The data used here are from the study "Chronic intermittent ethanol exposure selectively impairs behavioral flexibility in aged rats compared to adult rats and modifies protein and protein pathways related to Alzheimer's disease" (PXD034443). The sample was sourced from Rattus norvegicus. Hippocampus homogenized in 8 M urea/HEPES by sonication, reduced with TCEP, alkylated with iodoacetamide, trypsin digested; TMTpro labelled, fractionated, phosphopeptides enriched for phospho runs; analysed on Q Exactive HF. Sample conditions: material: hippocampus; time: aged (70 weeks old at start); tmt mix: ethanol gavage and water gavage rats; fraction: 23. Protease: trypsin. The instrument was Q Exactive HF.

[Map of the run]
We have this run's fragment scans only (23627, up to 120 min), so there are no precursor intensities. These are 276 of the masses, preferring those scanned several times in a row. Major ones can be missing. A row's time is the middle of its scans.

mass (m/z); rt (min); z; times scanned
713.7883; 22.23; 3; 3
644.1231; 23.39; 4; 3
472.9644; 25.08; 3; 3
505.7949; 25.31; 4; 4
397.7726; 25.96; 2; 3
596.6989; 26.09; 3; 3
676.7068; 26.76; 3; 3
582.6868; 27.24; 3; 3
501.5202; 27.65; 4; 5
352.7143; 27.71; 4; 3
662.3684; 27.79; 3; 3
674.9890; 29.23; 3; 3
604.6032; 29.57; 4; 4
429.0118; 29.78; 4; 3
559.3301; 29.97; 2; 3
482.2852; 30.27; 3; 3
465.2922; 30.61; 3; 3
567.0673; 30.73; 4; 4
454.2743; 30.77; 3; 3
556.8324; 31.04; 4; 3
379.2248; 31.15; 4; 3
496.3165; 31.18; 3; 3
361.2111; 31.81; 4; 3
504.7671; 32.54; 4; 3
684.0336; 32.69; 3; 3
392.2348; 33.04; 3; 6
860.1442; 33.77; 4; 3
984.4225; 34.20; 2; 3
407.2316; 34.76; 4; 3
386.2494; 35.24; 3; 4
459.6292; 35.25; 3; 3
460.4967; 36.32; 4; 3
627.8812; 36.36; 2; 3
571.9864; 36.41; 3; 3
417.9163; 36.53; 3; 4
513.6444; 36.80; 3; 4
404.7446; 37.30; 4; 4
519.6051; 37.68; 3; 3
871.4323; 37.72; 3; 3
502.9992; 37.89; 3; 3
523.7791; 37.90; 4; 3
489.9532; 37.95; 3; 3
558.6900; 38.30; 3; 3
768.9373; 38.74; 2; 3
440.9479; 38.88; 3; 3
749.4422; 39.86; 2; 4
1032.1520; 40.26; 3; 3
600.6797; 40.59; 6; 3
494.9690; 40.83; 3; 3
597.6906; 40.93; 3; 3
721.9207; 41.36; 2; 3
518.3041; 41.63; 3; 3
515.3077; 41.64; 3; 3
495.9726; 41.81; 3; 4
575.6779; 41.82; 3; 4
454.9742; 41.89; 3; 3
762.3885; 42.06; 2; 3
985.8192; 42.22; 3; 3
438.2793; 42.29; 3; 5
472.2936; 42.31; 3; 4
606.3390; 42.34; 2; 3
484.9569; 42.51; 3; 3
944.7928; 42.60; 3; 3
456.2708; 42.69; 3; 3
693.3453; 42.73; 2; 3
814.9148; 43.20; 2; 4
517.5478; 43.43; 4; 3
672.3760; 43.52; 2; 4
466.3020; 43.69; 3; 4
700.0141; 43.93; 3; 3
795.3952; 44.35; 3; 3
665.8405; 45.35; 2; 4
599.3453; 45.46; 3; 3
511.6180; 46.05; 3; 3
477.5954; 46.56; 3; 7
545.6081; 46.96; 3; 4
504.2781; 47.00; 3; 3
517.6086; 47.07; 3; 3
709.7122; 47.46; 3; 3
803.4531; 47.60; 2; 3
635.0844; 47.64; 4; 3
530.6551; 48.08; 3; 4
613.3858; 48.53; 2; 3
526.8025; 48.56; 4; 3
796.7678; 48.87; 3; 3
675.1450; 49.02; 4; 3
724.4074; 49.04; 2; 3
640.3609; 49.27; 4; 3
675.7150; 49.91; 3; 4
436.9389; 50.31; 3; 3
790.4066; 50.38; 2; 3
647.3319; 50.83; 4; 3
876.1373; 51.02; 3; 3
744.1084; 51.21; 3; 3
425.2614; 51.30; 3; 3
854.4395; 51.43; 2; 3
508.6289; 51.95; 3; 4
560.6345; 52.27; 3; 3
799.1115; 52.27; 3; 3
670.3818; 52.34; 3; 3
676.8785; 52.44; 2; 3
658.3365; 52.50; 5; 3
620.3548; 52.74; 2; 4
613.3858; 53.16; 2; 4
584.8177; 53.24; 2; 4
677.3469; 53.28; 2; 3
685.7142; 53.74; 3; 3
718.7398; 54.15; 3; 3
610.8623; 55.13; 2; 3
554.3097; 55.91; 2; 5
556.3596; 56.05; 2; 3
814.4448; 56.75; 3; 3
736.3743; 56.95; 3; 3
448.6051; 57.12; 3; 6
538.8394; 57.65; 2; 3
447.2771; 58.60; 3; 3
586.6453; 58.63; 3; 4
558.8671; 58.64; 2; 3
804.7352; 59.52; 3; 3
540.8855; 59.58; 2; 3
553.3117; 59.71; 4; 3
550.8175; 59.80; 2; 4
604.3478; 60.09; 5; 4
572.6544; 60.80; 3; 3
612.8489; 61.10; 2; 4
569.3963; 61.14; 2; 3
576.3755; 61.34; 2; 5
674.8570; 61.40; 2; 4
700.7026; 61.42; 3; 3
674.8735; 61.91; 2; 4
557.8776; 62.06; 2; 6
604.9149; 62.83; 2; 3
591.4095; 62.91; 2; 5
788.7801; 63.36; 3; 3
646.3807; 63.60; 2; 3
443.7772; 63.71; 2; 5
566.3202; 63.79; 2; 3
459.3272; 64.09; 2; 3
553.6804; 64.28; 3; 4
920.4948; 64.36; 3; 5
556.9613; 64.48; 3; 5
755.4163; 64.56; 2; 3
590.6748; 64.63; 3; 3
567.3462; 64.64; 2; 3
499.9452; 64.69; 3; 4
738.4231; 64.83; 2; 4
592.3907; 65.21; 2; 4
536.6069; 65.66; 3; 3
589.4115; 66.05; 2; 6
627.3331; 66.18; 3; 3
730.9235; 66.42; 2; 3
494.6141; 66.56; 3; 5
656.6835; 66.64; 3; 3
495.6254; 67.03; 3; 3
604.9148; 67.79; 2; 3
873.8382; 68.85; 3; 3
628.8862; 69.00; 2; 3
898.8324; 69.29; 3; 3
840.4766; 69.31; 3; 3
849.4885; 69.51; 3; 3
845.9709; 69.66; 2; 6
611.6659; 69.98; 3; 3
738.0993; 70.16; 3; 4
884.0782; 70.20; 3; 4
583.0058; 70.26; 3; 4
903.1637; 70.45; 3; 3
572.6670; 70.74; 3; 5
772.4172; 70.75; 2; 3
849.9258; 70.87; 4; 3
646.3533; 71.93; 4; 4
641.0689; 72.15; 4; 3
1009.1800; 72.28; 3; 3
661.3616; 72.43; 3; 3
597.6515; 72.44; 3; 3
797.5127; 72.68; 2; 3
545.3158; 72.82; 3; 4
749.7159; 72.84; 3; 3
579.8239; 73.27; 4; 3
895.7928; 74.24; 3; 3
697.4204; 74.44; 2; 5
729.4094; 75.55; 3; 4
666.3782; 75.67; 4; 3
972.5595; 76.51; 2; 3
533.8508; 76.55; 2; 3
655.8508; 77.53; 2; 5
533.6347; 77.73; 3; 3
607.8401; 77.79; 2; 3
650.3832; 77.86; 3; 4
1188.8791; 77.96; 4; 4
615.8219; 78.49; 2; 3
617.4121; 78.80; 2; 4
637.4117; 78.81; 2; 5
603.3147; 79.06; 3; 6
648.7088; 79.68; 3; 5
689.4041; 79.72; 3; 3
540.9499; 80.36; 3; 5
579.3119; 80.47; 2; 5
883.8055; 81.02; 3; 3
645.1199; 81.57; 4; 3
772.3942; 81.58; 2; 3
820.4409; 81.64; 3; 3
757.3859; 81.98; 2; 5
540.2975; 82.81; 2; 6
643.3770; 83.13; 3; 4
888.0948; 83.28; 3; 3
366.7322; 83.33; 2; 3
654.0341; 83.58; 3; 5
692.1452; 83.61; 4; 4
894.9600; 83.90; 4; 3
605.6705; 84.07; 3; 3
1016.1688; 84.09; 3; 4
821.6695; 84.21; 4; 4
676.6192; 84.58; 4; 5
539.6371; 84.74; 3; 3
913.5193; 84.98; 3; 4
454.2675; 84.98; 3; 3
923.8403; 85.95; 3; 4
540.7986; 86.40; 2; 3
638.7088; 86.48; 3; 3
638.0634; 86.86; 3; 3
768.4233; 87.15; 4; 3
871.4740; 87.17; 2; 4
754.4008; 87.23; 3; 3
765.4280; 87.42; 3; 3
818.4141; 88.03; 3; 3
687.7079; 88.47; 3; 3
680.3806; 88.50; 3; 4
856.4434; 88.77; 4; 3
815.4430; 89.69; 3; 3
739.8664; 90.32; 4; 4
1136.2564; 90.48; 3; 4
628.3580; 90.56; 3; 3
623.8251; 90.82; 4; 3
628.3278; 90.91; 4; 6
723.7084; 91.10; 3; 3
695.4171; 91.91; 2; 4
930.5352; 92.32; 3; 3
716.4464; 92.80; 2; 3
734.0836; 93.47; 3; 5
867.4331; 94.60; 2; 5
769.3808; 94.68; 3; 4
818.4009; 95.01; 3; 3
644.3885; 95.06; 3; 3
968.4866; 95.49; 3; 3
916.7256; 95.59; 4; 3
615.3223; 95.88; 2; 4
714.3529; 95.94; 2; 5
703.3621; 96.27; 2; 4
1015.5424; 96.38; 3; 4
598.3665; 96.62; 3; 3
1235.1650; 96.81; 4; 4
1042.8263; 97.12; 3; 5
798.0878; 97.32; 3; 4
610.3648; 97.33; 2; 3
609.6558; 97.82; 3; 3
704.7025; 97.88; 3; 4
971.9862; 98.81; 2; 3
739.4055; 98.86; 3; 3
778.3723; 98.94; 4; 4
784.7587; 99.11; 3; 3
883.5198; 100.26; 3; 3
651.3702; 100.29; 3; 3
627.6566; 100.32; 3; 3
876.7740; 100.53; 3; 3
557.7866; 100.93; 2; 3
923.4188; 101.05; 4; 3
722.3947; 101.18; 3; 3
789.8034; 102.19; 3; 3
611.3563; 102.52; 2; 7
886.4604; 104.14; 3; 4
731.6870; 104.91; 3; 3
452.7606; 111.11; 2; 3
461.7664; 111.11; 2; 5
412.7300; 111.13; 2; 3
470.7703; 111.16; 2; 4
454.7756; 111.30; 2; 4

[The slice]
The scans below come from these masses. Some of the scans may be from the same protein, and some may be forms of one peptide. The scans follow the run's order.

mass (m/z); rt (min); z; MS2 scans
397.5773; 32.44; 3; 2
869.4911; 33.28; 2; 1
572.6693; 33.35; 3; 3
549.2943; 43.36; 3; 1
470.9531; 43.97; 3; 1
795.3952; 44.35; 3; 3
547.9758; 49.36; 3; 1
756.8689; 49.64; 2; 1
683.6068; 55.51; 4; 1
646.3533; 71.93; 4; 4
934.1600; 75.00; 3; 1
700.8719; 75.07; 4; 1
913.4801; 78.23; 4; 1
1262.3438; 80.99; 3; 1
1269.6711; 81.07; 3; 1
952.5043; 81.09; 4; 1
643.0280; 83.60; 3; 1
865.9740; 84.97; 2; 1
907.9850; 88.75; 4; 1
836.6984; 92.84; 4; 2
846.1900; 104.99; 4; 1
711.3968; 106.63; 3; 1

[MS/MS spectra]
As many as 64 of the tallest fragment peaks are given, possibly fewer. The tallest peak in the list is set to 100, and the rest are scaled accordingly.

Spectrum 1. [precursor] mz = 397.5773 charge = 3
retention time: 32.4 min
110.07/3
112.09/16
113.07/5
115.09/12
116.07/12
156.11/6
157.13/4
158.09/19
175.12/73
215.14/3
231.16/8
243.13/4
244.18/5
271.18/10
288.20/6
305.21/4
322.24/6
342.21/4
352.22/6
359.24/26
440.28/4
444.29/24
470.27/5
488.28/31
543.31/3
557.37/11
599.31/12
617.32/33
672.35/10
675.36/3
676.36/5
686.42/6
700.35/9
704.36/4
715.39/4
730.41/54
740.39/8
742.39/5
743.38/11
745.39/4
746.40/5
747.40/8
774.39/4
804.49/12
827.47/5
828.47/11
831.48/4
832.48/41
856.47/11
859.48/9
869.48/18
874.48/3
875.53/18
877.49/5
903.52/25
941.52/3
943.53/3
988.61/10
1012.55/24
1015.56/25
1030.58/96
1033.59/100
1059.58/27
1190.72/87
What it could be:
#1 [TMTpro]-RLEEALR (95%)
#2 [TMTpro]-RLEEAIR (5%)
Assigned peaks (top candidate):
112.09  R-NH3 immonium
158.09  y(1)-NH3
175.12  y(1)
231.16  b(1)^2
271.18  y(2)-NH3
288.20  y(2)
305.21  intact tag
342.21  y(3)-NH3
352.22  b(3)^2
359.24  y(3)
470.27  y(4)-H2O
488.28  y(4)
557.37  b(2)-NH3
599.31  y(5)-H2O
617.32  y(5)
686.42  b(3)-NH3
730.41  y(6)
804.49  a(4)
832.48  b(4)
875.53  a(5)
903.52  b(5)
1190.72  p

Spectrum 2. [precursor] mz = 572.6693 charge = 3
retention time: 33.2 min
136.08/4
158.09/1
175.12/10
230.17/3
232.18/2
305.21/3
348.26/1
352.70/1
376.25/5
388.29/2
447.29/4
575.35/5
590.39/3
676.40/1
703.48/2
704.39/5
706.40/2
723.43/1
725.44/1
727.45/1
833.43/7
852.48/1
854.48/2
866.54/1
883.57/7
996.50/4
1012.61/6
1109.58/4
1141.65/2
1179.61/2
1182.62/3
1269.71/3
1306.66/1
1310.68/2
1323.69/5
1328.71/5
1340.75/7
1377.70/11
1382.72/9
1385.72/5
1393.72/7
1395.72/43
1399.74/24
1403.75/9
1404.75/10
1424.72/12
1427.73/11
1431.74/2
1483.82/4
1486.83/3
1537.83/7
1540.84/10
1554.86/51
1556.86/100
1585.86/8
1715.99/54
What it could be:
#1 [TMTpro]-AAQEEYIK[TMTpro]R (99%)
Assigned peaks:
136.08  Y immonium
158.09  y(1)-NH3
175.12  y(1)
305.21  intact tag
348.26  a(1)
376.25  b(1)
447.29  b(2)
575.35  b(3)
590.39  y(2)-NH3
676.40  a(4)
703.48  y(3)-NH3
704.39  b(4)
833.43  b(5)
866.54  y(4)-NH3
883.57  y(4)
996.50  b(6)
1012.61  y(5)
1109.58  b(7)
1141.65  y(6)
1269.71  y(7)
1340.75  y(8)
1715.99  p

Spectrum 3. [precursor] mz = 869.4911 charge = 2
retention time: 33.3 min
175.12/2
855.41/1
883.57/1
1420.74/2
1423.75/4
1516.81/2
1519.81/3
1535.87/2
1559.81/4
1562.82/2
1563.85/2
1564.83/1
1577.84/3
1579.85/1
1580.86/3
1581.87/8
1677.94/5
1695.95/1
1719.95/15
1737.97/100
What it could be:
#1 [TMTpro]-AAQEEYIK[TMTpro]R with a sodium ion in place of a proton (+21.982 Da) (unlocalised) (40%)
#2 none of these (60%)
Assigned peaks:
175.12  y(1)
855.41  b(5)
883.57  y(4)
1535.87  a(8)
1563.85  b(8)
1737.97  p

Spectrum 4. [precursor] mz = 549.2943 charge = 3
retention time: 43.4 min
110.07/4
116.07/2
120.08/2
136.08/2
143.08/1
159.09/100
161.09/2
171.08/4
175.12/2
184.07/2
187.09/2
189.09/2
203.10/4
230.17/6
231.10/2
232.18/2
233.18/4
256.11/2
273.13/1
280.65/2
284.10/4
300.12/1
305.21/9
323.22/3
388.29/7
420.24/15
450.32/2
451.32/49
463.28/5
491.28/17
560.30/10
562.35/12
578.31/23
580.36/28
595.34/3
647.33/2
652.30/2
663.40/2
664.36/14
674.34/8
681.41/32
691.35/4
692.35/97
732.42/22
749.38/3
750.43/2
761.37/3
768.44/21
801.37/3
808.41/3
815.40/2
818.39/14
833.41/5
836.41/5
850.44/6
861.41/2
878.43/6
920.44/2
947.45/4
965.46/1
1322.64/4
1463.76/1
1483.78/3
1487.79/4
What it could be:
#1 [TMTpro]-DASNWSTEK[TMTpro] (99%)
Assigned peaks:
159.09  W immonium
161.09  int(ST-CO)
171.08  int(ST-H2O)
189.09  int(ST)
203.10  int(TE-CO)
231.10  int(TE)
305.21  intact tag
420.24  b(1)
451.32  y(1)
463.28  a(2)
491.28  b(2)
560.30  b(3)-H2O
562.35  y(2)-H2O
578.31  b(3)
580.36  y(2)
663.40  y(3)-H2O
664.36  a(4)
674.34  b(4)-H2O
681.41  y(3)
692.35  b(4)
750.43  y(4)-H2O
768.44  y(4)
850.44  a(5)
861.41  b(5)-NH3
878.43  b(5)
947.45  b(6)-H2O
965.46  b(6)

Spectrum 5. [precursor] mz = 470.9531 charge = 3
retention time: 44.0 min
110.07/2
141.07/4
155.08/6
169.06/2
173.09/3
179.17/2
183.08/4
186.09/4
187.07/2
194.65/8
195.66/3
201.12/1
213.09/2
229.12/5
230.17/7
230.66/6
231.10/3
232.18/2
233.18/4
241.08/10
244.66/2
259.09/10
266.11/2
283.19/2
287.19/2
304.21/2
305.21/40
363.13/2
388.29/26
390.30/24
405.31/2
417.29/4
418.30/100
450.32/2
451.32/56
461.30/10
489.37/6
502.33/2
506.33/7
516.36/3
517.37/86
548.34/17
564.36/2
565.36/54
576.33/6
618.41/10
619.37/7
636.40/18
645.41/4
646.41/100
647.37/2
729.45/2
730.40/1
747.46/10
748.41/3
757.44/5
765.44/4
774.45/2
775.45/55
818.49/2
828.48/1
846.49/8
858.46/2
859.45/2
What it could be:
#1 [TMTpro]-IVEEANK[TMTpro] (99%)
Assigned peaks:
186.09  int(AN)
201.12  int(VE-CO)
229.12  int(VE)
231.10  int(EE-CO)
241.08  int(EE-H2O)
259.09  int(EE)
283.19  y(2)^2
305.21  intact tag
390.30  a(1)
418.30  b(1)
451.32  y(1)
489.37  a(2)
517.37  b(2)
548.34  y(2)-NH3
565.36  y(2)
618.41  a(3)
619.37  y(3)-NH3
636.40  y(3)
646.41  b(3)
747.46  a(4)
748.41  y(4)-NH3
757.44  b(4)-H2O
765.44  y(4)
775.45  b(4)
818.49  a(5)
828.48  b(5)-H2O
846.49  b(5)

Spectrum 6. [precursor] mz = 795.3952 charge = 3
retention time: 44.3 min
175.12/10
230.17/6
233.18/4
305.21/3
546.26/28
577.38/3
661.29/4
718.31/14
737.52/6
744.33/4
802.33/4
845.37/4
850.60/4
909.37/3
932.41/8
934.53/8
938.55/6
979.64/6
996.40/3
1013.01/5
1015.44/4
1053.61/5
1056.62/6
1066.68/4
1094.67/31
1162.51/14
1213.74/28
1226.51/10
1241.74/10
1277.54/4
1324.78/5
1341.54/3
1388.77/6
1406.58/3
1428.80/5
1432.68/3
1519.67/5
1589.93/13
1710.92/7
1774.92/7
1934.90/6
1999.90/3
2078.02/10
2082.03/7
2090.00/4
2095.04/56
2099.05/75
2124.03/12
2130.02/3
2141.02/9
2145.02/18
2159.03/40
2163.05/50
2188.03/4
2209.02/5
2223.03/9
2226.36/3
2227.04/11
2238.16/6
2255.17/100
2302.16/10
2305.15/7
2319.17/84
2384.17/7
What it could be:
#1 [TMTpro]-K[TMTpro]LEDFM[Oxidation]STM[Oxidation]DANGER (90%)
Assigned peaks:
175.12  y(1)
305.21  intact tag
546.26  y(5)
661.29  y(6)
737.52  b(1)
744.33  y(7)-CH4SO
845.37  y(8)-CH4SO
850.60  b(2)
909.37  y(8)
932.41  y(9)-CH4SO
979.64  b(3)
996.40  y(9)
1066.68  a(4)
1094.67  b(4)
1213.74  a(5)
1226.51  y(11)-CH4SO
1241.74  b(5)
1324.78  b(6)-CH4SO
1341.54  y(12)-CH4SO
1388.77  b(6)
1774.92  b(10)-CH4SO
2384.17  p

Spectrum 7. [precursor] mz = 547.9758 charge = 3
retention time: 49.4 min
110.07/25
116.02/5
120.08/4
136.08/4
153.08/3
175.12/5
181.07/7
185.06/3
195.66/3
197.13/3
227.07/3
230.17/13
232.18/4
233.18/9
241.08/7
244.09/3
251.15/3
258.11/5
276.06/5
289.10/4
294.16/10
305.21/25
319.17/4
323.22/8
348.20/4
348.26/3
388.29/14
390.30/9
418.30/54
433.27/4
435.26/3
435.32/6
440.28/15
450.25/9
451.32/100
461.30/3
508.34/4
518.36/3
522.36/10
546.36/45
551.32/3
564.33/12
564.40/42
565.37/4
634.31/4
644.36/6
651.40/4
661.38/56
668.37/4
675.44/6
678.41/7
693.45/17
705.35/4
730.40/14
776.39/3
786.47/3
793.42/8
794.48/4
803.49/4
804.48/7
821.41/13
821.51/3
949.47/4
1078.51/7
What it could be:
#1 [TMTpro]-LQDC[Carbamidomethyl]QELK[TMTpro] (99%)
Assigned peaks:
244.09  int(QD)
258.11  int(QE)
276.06  int(DC[Carbamidomethyl])
289.10  int(C[Carbamidomethyl]Q)
305.21  intact tag
390.30  a(1)
418.30  b(1)
451.32  y(1)
518.36  a(2)
546.36  b(2)
564.40  y(2)
644.36  b(3)-NH3
661.38  b(3)
675.44  y(3)-H2O
693.45  y(3)
793.42  a(4)
803.49  y(4)-H2O
804.48  y(4)-NH3
821.41  b(4)
821.51  y(4)
949.47  b(5)
1078.51  b(6)

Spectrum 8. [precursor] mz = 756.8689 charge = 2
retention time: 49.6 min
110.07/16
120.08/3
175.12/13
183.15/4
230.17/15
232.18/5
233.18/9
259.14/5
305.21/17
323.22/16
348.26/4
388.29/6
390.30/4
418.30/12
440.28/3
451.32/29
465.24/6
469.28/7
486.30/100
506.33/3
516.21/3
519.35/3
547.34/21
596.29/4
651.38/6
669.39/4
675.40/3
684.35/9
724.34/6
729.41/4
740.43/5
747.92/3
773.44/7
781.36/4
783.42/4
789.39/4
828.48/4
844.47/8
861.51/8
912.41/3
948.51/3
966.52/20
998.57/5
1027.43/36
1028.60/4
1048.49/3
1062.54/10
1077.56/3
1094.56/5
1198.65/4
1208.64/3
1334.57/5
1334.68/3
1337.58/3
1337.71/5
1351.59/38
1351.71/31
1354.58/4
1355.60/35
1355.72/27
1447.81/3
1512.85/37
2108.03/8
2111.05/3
What it could be:
#1 [TMTpro]-C[Carbamidomethyl]MQGMDPITR (99%)
Assigned peaks:
175.12  y(1)
259.14  y(2)-NH3
305.21  intact tag
465.24  b(1)
469.28  y(4)-NH3
486.30  y(4)
596.29  b(2)
724.34  b(3)
781.36  b(4)
789.39  y(7)
912.41  b(5)
1027.43  b(6)
1048.49  y(9)

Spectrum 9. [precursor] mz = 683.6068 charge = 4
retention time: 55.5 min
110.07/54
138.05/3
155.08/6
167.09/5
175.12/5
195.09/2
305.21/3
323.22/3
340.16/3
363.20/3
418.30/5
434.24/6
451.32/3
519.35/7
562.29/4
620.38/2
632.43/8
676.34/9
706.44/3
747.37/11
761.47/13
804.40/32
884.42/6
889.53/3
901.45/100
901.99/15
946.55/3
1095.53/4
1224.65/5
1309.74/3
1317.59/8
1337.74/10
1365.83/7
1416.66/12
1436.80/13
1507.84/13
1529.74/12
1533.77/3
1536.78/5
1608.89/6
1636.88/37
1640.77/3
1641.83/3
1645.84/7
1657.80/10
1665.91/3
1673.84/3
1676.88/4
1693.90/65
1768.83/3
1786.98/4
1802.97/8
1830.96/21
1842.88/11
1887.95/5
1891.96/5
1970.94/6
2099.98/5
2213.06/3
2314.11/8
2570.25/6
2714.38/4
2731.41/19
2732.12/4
What it could be:
#1 [TMTpro]-LTLEQGQQLVAEGHPGANQASTR and a sodium ion in place of a proton (+21.982 Da), position not fixed by the fragments (90%)
Assigned peaks:
110.07  H immonium
155.08  int(PG)
167.09  int(GH-CO)
175.12  y(1)
195.09  int(GH)
305.21  intact tag
340.16  int(PGAN)
363.20  y(3)
418.30  b(1)
434.24  y(4)
519.35  b(2)
562.29  y(5)
632.43  b(3)
676.34  y(6)
747.37  y(7)
761.47  b(4)
804.40  y(8)
884.42  y(9)-NH3
889.53  b(5)
901.45  y(9)
946.55  b(6)
1095.53  y(11)
1317.59  y(13)
1416.66  y(14)
1529.74  y(15)
1608.89  a(12)
1636.88  b(12)
1640.77  y(16)-NH3
1657.80  y(16)
1665.91  a(13)
1676.88  b(13)-NH3
1693.90  b(13)
1768.83  y(17)-NH3
1802.97  a(14)
1830.96  b(14)
1842.88  y(18)
1970.94  y(19)
2099.98  y(20)
2213.06  y(21)
2314.11  y(22)
2731.41  p

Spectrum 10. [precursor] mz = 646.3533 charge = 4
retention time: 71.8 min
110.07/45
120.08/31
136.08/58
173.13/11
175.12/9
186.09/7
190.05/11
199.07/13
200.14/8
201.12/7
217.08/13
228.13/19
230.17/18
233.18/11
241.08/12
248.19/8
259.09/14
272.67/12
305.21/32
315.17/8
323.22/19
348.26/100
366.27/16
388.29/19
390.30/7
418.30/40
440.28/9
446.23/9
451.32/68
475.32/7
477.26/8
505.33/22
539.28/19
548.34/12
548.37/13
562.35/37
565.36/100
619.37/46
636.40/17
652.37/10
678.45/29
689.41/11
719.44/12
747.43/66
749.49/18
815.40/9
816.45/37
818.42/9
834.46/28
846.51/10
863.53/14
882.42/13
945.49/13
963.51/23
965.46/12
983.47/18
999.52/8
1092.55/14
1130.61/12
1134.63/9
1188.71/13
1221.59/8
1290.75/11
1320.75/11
What it could be:
#1 [TMTpro]-LSGGQSEEEASINLNAINK[TMTpro] (99%)
Assigned peaks:
173.13  int(SI-CO)
186.09  int(GQ)
199.07  int(SE-H2O)
200.14  int(IN-CO)
201.12  int(SI)
217.08  int(SE)
228.13  int(IN)
241.08  int(EE-H2O)
259.09  int(EE)
305.21  intact tag
315.17  int(SIN)
390.30  a(1)
418.30  b(1)
451.32  y(1)
505.33  b(2)
548.34  y(2)-NH3
562.35  b(3)
565.36  y(2)
619.37  b(4)
678.45  y(3)
719.44  a(5)
747.43  b(5)
749.49  y(4)
816.45  b(6)-H2O
834.46  b(6)
846.51  y(5)-NH3
863.53  y(5)
945.49  b(7)-H2O
963.51  b(7)
1092.55  b(8)
1221.59  b(9)

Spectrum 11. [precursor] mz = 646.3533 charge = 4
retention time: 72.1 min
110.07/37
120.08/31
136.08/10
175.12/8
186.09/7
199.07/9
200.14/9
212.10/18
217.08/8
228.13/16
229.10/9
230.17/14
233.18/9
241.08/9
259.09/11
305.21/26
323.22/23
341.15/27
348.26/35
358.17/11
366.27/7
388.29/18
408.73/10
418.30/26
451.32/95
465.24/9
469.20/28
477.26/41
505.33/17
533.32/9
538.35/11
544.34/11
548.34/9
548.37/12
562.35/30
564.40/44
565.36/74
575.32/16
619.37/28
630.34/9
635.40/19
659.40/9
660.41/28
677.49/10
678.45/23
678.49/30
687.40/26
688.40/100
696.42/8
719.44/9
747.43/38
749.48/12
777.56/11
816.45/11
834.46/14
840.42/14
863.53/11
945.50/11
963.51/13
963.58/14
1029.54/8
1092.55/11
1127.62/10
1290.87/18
Same precursor as scan 10 and at about the same time. The peaks in common include that scan's b(6), b(7), b(8), y(1), y(2), y(3), y(4) and y(5).
What it could be:
#1 [TMTpro]-LSGGQSEEEASINLNAINK[TMTpro] (99%)
Assigned peaks:
305.21  intact tag
418.30  b(1)
451.32  y(1)
505.33  b(2)
544.34  b(3)-H2O
548.34  y(2)-NH3
562.35  b(3)
565.36  y(2)
619.37  b(4)
678.45  y(3)
719.44  a(5)
747.43  b(5)
749.48  y(4)
816.45  b(6)-H2O
834.46  b(6)
863.53  y(5)
945.50  b(7)-H2O
963.51  b(7)
1092.55  b(8)

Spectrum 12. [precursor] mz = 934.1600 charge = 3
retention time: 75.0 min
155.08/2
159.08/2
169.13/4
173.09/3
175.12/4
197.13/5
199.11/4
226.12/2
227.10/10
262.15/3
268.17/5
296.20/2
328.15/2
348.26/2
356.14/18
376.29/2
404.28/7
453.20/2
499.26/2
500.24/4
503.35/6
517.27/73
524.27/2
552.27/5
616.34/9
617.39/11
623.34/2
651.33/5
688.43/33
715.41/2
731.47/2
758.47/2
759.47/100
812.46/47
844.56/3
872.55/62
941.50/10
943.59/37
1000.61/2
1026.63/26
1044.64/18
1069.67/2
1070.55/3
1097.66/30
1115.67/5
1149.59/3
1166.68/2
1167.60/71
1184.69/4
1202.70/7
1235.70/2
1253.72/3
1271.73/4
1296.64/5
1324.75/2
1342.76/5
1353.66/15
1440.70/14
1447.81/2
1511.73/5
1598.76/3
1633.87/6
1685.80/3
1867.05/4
What it could be:
#1 [TMTpro]-VVNAAIATASSASGEPEEPVVPSASR (99%)
Assigned peaks:
155.08  int(AT-H2O)
159.08  int(AS)
169.13  int(PV-CO)
173.09  int(AT)
175.12  y(1)
197.13  int(PV)
199.11  int(EP-CO)
227.10  int(EP)
262.15  y(2)
296.20  int(PVV)
356.14  int(EPE)
376.29  a(1)
404.28  b(1)
453.20  int(PEEP)
499.26  y(5)-H2O
500.24  y(5)-NH3
503.35  b(2)
517.27  y(5)
552.27  int(PEEPV)
616.34  y(6)
617.39  b(3)
651.33  int(PEEPVV)
688.43  b(4)
715.41  y(7)
731.47  a(5)
759.47  b(5)
812.46  y(8)
844.56  a(6)
872.55  b(6)
941.50  y(9)
943.59  b(7)
1026.63  b(8)-H2O
1044.64  b(8)
1070.55  y(10)
1097.66  b(9)-H2O
1115.67  b(9)
1167.60  y(11)
1184.69  b(10)-H2O
1202.70  b(10)
1271.73  b(11)-H2O
1296.64  y(12)
1342.76  b(12)-H2O
1353.66  y(13)
1440.70  y(14)
1447.81  b(13)
1511.73  y(15)
1598.76  y(16)
1633.87  b(15)
1685.80  y(17)

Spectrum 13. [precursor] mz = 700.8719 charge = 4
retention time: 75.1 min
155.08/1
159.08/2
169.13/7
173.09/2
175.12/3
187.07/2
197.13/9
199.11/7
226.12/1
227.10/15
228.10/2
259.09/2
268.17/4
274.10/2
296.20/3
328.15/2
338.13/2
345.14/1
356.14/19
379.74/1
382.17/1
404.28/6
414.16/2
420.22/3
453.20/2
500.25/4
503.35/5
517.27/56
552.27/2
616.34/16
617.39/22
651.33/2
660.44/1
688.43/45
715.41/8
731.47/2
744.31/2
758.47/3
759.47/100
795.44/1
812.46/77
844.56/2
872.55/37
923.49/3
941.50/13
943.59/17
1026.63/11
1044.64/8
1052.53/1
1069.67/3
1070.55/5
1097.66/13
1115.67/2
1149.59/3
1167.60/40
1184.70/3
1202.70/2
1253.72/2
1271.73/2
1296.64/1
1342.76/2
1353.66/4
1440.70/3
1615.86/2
Same neutral mass as scan 12, at another charge and at about the same time. The peaks in common include scan 12's y(7), y(8), y(9), y(10), y(11), y(12), y(13) and y(14).
What it could be:
#1 [TMTpro]-VVNAAIATASSASGEPEEPVVPSASR (99%)
Assigned peaks:
155.08  int(AT-H2O)
159.08  int(AS)
169.13  int(PV-CO)
173.09  int(AT)
175.12  y(1)
187.07  int(GE)
197.13  int(PV)
199.11  int(EP-CO)
227.10  int(EP)
259.09  int(EE)
274.10  int(SGE)
296.20  int(PVV)
338.13  int(EPE-H2O)
345.14  int(ASGE)
356.14  int(EPE)
404.28  b(1)
420.22  y(4)
453.20  int(PEEP)
500.25  y(5)-NH3
503.35  b(2)
517.27  y(5)
552.27  int(PEEPV)
616.34  y(6)
617.39  b(3)
651.33  int(PEEPVV)
660.44  a(4)
688.43  b(4)
715.41  y(7)
731.47  a(5)
759.47  b(5)
795.44  y(8)-NH3
812.46  y(8)
844.56  a(6)
872.55  b(6)
923.49  y(9)-H2O
941.50  y(9)
943.59  b(7)
1026.63  b(8)-H2O
1044.64  b(8)
1052.53  y(10)-H2O
1070.55  y(10)
1097.66  b(9)-H2O
1115.67  b(9)
1149.59  y(11)-H2O
1167.60  y(11)
1184.70  b(10)-H2O
1202.70  b(10)
1271.73  b(11)-H2O
1296.64  y(12)
1342.76  b(12)-H2O
1353.66  y(13)
1440.70  y(14)
1615.86  b(15)-H2O

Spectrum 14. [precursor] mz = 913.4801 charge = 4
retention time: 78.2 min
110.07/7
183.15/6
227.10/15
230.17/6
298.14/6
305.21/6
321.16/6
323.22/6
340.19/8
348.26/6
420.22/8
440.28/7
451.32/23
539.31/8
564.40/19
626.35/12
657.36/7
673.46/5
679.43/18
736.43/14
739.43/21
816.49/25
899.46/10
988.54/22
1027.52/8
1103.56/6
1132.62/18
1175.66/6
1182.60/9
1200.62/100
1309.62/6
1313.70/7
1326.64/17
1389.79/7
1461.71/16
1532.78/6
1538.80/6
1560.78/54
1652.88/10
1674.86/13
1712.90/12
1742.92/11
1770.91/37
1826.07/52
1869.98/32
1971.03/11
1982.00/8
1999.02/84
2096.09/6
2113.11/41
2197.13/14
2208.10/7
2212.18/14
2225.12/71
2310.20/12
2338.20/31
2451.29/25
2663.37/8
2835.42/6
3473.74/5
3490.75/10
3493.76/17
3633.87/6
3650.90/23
What it could be: unassigned

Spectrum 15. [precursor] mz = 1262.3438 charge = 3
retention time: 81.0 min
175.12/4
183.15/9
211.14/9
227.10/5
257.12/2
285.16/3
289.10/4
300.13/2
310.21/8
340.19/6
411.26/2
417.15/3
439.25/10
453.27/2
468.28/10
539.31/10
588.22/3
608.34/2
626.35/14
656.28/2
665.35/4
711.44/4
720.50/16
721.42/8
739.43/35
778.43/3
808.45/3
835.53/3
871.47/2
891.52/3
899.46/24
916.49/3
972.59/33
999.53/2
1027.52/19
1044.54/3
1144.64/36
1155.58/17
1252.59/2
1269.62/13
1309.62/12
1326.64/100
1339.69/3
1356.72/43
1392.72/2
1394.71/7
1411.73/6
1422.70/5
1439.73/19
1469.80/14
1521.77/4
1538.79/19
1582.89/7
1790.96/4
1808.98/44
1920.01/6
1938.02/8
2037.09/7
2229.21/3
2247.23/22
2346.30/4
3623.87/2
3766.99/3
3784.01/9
What it could be:
#1 [TMTpro]-YASIC[Carbamidomethyl]QQNGIVPIVEPEILPDGDHDLK[TMTpro]R (99%)
Assigned peaks:
175.12  y(1)
183.15  int(PI-CO)
211.14  int(PI)
227.10  int(EP)
257.12  int(QQ)
285.16  int(NGI)
289.10  int(C[Carbamidomethyl]Q)
300.13  int(QNG)
310.21  int(IVP)
340.19  int(PEI)
417.15  int(C[Carbamidomethyl]QQ)
439.25  int(PIVE)
453.27  int(PEIL)
468.28  b(1)
539.31  b(2)
608.34  b(3)-H2O
626.35  b(3)
665.35  int(PIVEPE)
711.44  a(4)
720.50  y(3)
721.42  b(4)-H2O
739.43  b(4)
835.53  y(4)
871.47  a(5)
899.46  b(5)
972.59  y(5)
999.53  a(6)
1027.52  b(6)
1144.64  y(7)
1155.58  b(7)
1252.59  b(8)-NH3
1269.62  b(8)
1309.62  b(9)-NH3
1326.64  b(9)
1339.69  y(9)-NH3
1356.72  y(9)
1411.73  a(10)
1422.70  b(10)-NH3
1439.73  b(10)
1469.80  y(10)
1521.77  b(11)-NH3
1538.79  b(11)
1582.89  y(11)
1790.96  y(13)-H2O
1808.98  y(13)
1920.01  y(14)-H2O
1938.02  y(14)
2037.09  y(15)
2229.21  y(17)-H2O
2247.23  y(17)
2346.30  y(18)

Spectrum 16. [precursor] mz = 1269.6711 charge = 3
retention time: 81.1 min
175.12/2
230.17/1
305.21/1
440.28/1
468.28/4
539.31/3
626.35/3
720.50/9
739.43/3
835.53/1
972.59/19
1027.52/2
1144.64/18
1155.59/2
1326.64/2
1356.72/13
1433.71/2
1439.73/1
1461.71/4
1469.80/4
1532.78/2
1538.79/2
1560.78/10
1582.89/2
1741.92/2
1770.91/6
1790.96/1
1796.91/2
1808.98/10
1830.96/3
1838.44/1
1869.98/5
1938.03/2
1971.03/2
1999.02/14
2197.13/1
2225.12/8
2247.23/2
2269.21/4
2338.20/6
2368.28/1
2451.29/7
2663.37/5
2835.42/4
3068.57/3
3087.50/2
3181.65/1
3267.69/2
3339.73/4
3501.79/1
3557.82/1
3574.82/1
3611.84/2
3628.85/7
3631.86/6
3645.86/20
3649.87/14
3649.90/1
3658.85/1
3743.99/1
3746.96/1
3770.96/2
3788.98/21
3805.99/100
What it could be: not identified

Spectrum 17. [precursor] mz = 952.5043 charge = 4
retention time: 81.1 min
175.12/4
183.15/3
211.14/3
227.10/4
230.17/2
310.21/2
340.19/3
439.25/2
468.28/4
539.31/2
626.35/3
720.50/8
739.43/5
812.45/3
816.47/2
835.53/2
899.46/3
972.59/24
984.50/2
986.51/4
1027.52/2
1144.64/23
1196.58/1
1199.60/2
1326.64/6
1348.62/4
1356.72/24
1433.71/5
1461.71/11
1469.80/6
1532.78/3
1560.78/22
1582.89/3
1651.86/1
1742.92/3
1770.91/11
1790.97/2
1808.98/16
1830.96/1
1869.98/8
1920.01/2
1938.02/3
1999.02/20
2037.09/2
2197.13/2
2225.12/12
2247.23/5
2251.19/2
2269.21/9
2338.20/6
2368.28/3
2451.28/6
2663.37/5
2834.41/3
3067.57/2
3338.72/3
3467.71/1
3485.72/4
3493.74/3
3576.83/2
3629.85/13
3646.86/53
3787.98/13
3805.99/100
What it could be: none found

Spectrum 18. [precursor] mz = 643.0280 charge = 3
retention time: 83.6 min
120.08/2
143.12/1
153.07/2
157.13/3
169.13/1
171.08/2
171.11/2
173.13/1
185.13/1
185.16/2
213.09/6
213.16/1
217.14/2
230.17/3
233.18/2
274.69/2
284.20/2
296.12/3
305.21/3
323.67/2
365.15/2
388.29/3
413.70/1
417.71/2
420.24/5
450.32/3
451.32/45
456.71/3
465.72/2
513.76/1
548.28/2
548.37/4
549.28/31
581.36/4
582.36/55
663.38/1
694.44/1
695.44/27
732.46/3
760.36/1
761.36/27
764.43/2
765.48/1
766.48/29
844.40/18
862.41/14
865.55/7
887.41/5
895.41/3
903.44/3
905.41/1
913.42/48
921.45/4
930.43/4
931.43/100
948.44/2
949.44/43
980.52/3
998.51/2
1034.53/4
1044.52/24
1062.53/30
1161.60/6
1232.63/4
What it could be:
#1 [TMTpro]-DEPDTSLVALMK[TMTpro] (99%)
Assigned peaks:
143.12  int(VA-CO)
157.13  int(AL-CO)
171.11  int(VA)
185.13  int(AL)
185.16  int(LV-CO)
213.09  int(PD)
213.16  int(LV)
284.20  int(LVA)
305.21  intact tag
420.24  b(1)
451.32  y(1)
549.28  b(2)
582.36  y(2)
695.44  y(3)
761.36  b(4)
766.48  y(4)
844.40  b(5)-H2O
862.41  b(5)
865.55  y(5)
921.45  a(6)
931.43  b(6)-H2O
949.44  b(6)
1034.53  a(7)
1044.52  b(7)-H2O
1062.53  b(7)
1161.60  b(8)
1232.63  b(9)

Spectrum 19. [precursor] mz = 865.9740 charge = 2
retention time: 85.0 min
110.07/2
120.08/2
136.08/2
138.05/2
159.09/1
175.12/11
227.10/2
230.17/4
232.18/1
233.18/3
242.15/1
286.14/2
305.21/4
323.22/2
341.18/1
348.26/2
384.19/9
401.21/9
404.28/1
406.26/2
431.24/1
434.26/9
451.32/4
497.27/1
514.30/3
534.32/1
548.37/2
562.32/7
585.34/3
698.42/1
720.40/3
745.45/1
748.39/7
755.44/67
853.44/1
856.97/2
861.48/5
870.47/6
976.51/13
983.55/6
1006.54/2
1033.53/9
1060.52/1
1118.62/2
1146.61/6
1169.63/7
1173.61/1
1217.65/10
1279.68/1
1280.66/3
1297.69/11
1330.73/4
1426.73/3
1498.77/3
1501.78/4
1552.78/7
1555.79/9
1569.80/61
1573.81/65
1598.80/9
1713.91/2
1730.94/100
What it could be:
#1 [TMTpro]-EQWLN[Deamidated]GLALPER (99%)
Assigned peaks:
159.09  W immonium
175.12  y(1)
227.10  int(PE)
242.15  int(GLA)
305.21  intact tag
384.19  y(3)-NH3
401.21  y(3)
406.26  a(1)
434.26  b(1)
497.27  y(4)-NH3
514.30  y(4)
534.32  a(2)
562.32  b(2)
585.34  y(5)
698.42  y(6)
720.40  a(3)
748.39  b(3)
755.44  y(7)
853.44  y(8)-NH3
856.97  p-H2O^2
861.48  b(4)
870.47  y(8)
976.51  b(5)
983.55  y(9)
1033.53  b(6)
1118.62  a(7)
1146.61  b(7)
1169.63  y(10)
1217.65  b(8)
1279.68  y(11)-H2O
1280.66  y(11)-NH3
1297.69  y(11)
1330.73  b(9)
1730.94  p

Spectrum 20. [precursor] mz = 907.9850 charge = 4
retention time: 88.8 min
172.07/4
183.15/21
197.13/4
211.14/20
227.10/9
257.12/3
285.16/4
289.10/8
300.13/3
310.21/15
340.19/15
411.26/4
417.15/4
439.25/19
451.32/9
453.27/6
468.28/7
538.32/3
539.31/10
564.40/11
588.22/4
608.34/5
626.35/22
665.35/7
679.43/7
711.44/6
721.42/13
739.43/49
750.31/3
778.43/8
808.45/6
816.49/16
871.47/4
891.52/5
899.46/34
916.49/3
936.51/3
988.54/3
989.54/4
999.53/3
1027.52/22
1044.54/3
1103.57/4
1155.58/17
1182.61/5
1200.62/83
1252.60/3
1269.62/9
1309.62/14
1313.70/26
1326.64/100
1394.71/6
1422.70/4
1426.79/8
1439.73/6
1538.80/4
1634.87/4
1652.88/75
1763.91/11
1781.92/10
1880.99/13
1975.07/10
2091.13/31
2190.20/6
Against scan 15, the neutral mass is about 156.10 Da lighter. Shared peaks include scan 15's b(4), b(5), b(6), b(7), b(8), b(9), b(10) and b(11). Shifted by that mass: scan 15's y(3) to 564.40 (y(2) here), y(4) to 679.43 (y(3) here), y(5) to 816.49 (y(4) here), y(7) to 988.54 (y(6) here), y(9) to 1200.62 (y(8) here).
What it could be:
#1 [TMTpro]-YASIC[Carbamidomethyl]QQNGIVPIVEPEILPDGDHDLK[TMTpro] (99%)
Assigned peaks:
172.07  int(NG)
183.15  int(PI-CO)
197.13  int(VP)
211.14  int(PI)
227.10  int(EP)
257.12  int(QQ)
285.16  int(NGI)
289.10  int(C[Carbamidomethyl]Q)
300.13  int(QNG)
310.21  int(IVP)
340.19  int(PEI)
417.15  int(C[Carbamidomethyl]QQ)
439.25  int(PIVE)
451.32  y(1)
453.27  int(PEIL)
468.28  b(1)
539.31  b(2)
564.40  y(2)
608.34  b(3)-H2O
626.35  b(3)
665.35  int(PIVEPE)
679.43  y(3)
711.44  a(4)
721.42  b(4)-H2O
739.43  b(4)
816.49  y(4)
871.47  a(5)
899.46  b(5)
988.54  y(6)
989.54  y(6)+i
999.53  a(6)
1027.52  b(6)
1103.57  y(7)
1155.58  b(7)
1182.61  y(8)-H2O
1200.62  y(8)
1252.60  b(8)-NH3
1269.62  b(8)
1309.62  b(9)-NH3
1313.70  y(9)
1326.64  b(9)
1422.70  b(10)-NH3
1426.79  y(10)
1439.73  b(10)
1538.80  b(11)
1634.87  y(12)-H2O
1652.88  y(12)
1763.91  y(13)-H2O
1781.92  y(13)
1880.99  y(14)
2091.13  y(16)
2190.20  y(17)

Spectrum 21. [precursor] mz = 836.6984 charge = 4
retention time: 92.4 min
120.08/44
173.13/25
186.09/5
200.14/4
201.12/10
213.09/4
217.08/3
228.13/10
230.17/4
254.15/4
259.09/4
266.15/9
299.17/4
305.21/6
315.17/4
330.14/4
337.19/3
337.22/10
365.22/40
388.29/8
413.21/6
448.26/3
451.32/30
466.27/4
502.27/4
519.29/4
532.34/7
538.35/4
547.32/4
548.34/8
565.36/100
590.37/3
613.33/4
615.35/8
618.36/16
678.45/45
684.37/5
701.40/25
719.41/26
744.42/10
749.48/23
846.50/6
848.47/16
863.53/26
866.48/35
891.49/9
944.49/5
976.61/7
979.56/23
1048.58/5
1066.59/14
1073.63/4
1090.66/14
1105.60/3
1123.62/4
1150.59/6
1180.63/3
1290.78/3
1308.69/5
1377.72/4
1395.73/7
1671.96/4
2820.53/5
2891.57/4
Against scan 10, this peptide measures about 761.38 Da heavier. Recurring here: that scan's y(1), y(2), y(3), y(4) and y(5).
What it could be:
#1 TVPPAVPGVTFLSGGQSEEEASINLNAINK[TMTpro] (90%)
Assigned peaks:
120.08  F immonium
173.13  a(2)
186.09  int(GQ)
200.14  int(IN-CO)
201.12  b(2)
217.08  int(SE)
228.13  int(IN)
254.15  int(VPG)
259.09  int(EE)
266.15  int(PPA)
299.17  int(LNA)
305.21  intact tag
315.17  int(SIN)
330.14  int(SGGQ)
365.22  int(VPPA)
413.21  int(NLNA)
448.26  b(5)-H2O
451.32  y(1)
466.27  b(5)
502.27  int(PGVTF)
519.29  int(PPAVPG)
547.32  b(6)-H2O
548.34  y(2)-NH3
565.36  y(2)
615.35  int(PGVTFL)
678.45  y(3)
701.40  b(8)-H2O
719.41  b(8)
749.48  y(4)
846.50  y(5)-NH3
863.53  y(5)
976.61  y(6)
1048.58  b(11)-H2O
1066.59  b(11)
1073.63  y(7)-NH3
1090.66  y(7)
1290.78  y(9)

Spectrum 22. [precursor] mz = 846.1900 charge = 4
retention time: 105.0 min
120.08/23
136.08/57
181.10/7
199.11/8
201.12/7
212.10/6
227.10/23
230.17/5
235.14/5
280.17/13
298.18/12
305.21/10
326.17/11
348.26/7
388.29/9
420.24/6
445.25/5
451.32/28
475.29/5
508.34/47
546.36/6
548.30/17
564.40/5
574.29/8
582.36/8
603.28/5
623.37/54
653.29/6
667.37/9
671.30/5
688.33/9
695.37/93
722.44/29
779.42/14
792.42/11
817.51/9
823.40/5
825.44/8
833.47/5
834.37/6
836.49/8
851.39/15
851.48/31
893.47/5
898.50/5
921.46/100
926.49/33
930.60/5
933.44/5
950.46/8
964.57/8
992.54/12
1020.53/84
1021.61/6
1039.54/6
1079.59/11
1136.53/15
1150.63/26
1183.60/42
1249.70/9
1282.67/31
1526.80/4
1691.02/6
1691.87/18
What it could be:
#1 [TMTpro]-DQFPEVYVPTVFENYVADIEVDGK[TMTpro] (99%)
Assigned peaks:
120.08  F immonium
136.08  Y immonium
181.10  int(PT-H2O)
199.11  int(PT)
201.12  int(TV)
227.10  int(PE)
280.17  int(VPT-H2O)
298.18  int(VPT)
305.21  intact tag
326.17  int(PEV)
420.24  b(1)
445.25  int(PTVF)
451.32  y(1)
508.34  y(2)
548.30  b(2)
574.29  int(PTVFE)
623.37  y(3)
667.37  a(3)
688.33  int(PTVFEN)
695.37  b(3)
722.44  y(4)
792.42  b(4)
833.47  y(5)-H2O
851.48  y(5)
893.47  a(5)
921.46  b(5)
964.57  y(6)
992.54  a(6)
1020.53  b(6)
1079.59  y(7)
1150.63  y(8)
1183.60  b(7)
1249.70  y(9)
1282.67  b(8)
1526.80  y(11)

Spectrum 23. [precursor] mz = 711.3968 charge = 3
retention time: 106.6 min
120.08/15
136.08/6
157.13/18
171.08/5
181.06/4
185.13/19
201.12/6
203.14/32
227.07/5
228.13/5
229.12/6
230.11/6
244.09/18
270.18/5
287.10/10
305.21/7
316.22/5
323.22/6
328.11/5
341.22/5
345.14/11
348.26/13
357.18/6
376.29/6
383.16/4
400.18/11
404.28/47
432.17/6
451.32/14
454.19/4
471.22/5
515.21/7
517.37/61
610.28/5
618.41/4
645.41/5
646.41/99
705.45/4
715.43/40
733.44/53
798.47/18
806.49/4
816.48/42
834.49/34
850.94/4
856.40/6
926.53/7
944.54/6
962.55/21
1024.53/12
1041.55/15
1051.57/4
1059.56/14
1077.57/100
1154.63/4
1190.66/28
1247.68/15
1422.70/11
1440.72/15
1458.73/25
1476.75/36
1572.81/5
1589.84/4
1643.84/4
What it could be:
#1 [TMTpro]-VIESTQDLGNDLAGVLAL (99%)
Assigned peaks:
185.13  y(2)-H2O
201.12  int(DL-CO)
203.14  y(2)
228.13  int(AGV)
229.12  int(DL)
230.11  int(TQ)
244.09  int(QD)
270.18  int(GVL)
287.10  int(GND)
305.21  intact tag
316.22  y(3)
341.22  int(LAGV)
345.14  int(TQD)
357.18  int(QDL)
376.29  a(1)
400.18  int(DLGN)
404.28  b(1)
432.17  int(STQD)
517.37  b(2)
618.41  a(3)
646.41  b(3)
705.45  a(4)
715.43  b(4)-H2O
733.44  b(4)
806.49  a(5)
816.48  b(5)-H2O
834.49  b(5)
944.54  b(6)-H2O
962.55  b(6)
1059.56  b(7)-H2O
1077.57  b(7)
1190.66  b(8)
1247.68  b(9)
1458.73  b(11)-H2O
1476.75  b(11)
1572.81  b(12)-NH3
1589.84  b(12)
1643.84  b(13)-NH3

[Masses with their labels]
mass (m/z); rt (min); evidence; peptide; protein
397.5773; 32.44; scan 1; [TMTpro]-RLEEALR; Sptbn2 (or a close relative)
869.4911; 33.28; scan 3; [TMTpro]-AAQEEYIK[TMTpro]R plus a sodium ion in place of a proton (+21.982 Da), site not determined (only a guess); Aldoa, if the peptide is right
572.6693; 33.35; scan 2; [TMTpro]-AAQEEYIK[TMTpro]R; Aldoa
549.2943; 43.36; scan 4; [TMTpro]-DASNWSTEK[TMTpro]; Ahsa1
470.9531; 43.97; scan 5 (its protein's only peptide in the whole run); [TMTpro]-IVEEANK[TMTpro]; Hmox2 (rests on one peptide)
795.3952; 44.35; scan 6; [TMTpro]-K[TMTpro]LEDFM[Oxidation]STM[Oxidation]DANGER; Sptbn2
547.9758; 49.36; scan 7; [TMTpro]-LQDC[Carbamidomethyl]QELK[TMTpro]; Sptbn2
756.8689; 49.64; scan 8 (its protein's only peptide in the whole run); [TMTpro]-C[Carbamidomethyl]MQGMDPITR; Ubr2 (rests on one peptide)
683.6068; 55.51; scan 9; [TMTpro]-LTLEQGQQLVAEGHPGANQASTR, carrying a sodium ion in place of a proton (+21.982 Da) at an undetermined site; Sptbn2
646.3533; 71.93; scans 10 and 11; [TMTpro]-LSGGQSEEEASINLNAINK[TMTpro]; Aldoa
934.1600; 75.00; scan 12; [TMTpro]-VVNAAIATASSASGEPEEPVVPSASR; Sptbn2
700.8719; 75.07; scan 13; [TMTpro]-VVNAAIATASSASGEPEEPVVPSASR; Sptbn2
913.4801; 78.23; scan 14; unknown; -
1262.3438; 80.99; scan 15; [TMTpro]-YASIC[Carbamidomethyl]QQNGIVPIVEPEILPDGDHDLK[TMTpro]R; Aldoa (or a close relative)
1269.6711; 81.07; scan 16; unknown; -
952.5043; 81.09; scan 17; unknown; -
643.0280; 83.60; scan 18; [TMTpro]-DEPDTSLVALMK[TMTpro]; Ahsa1
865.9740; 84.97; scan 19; [TMTpro]-EQWLN[Deamidated]GLALPER; Sptbn2
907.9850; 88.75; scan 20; [TMTpro]-YASIC[Carbamidomethyl]QQNGIVPIVEPEILPDGDHDLK[TMTpro]; Aldoa (or a close relative)
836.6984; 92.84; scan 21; TVPPAVPGVTFLSGGQSEEEASINLNAINK[TMTpro]; Aldoa
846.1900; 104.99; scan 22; [TMTpro]-DQFPEVYVPTVFENYVADIEVDGK[TMTpro]; Rhoa
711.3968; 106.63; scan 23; [TMTpro]-VIESTQDLGNDLAGVLAL; Sptbn2

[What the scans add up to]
- Scans 1, 6, 7, 9, 12, 13, 19 and 23: 7 peptides of Spectrin beta chain, non-erythrocytic 2 (Sptbn2, Q9QWN8). These scans cover residues 699-721, 872-883, 980-997, 1213-1227, 1284-1291, 1583-1589 and 2322-2347 of its 2388 residues. 1 of the peptides could also come from a close relative.
- Scans 2, 10, 11, 15, 20 and 21: 5 peptides of Fructose-bisphosphate aldolase A (Aldoa, P05065). These scans cover residues 174-201, 260-289 and 323-331 of its 364 residues. 2 of the peptides could also come from a close relative. Scan 3 may belong here too.
- Scans 4 and 18: 2 peptides of Activator of 90 kDa heat shock protein ATPase homolog 1 (Ahsa1, M0R811). These scans cover residues 31-39 and 126-137 of its 338 residues.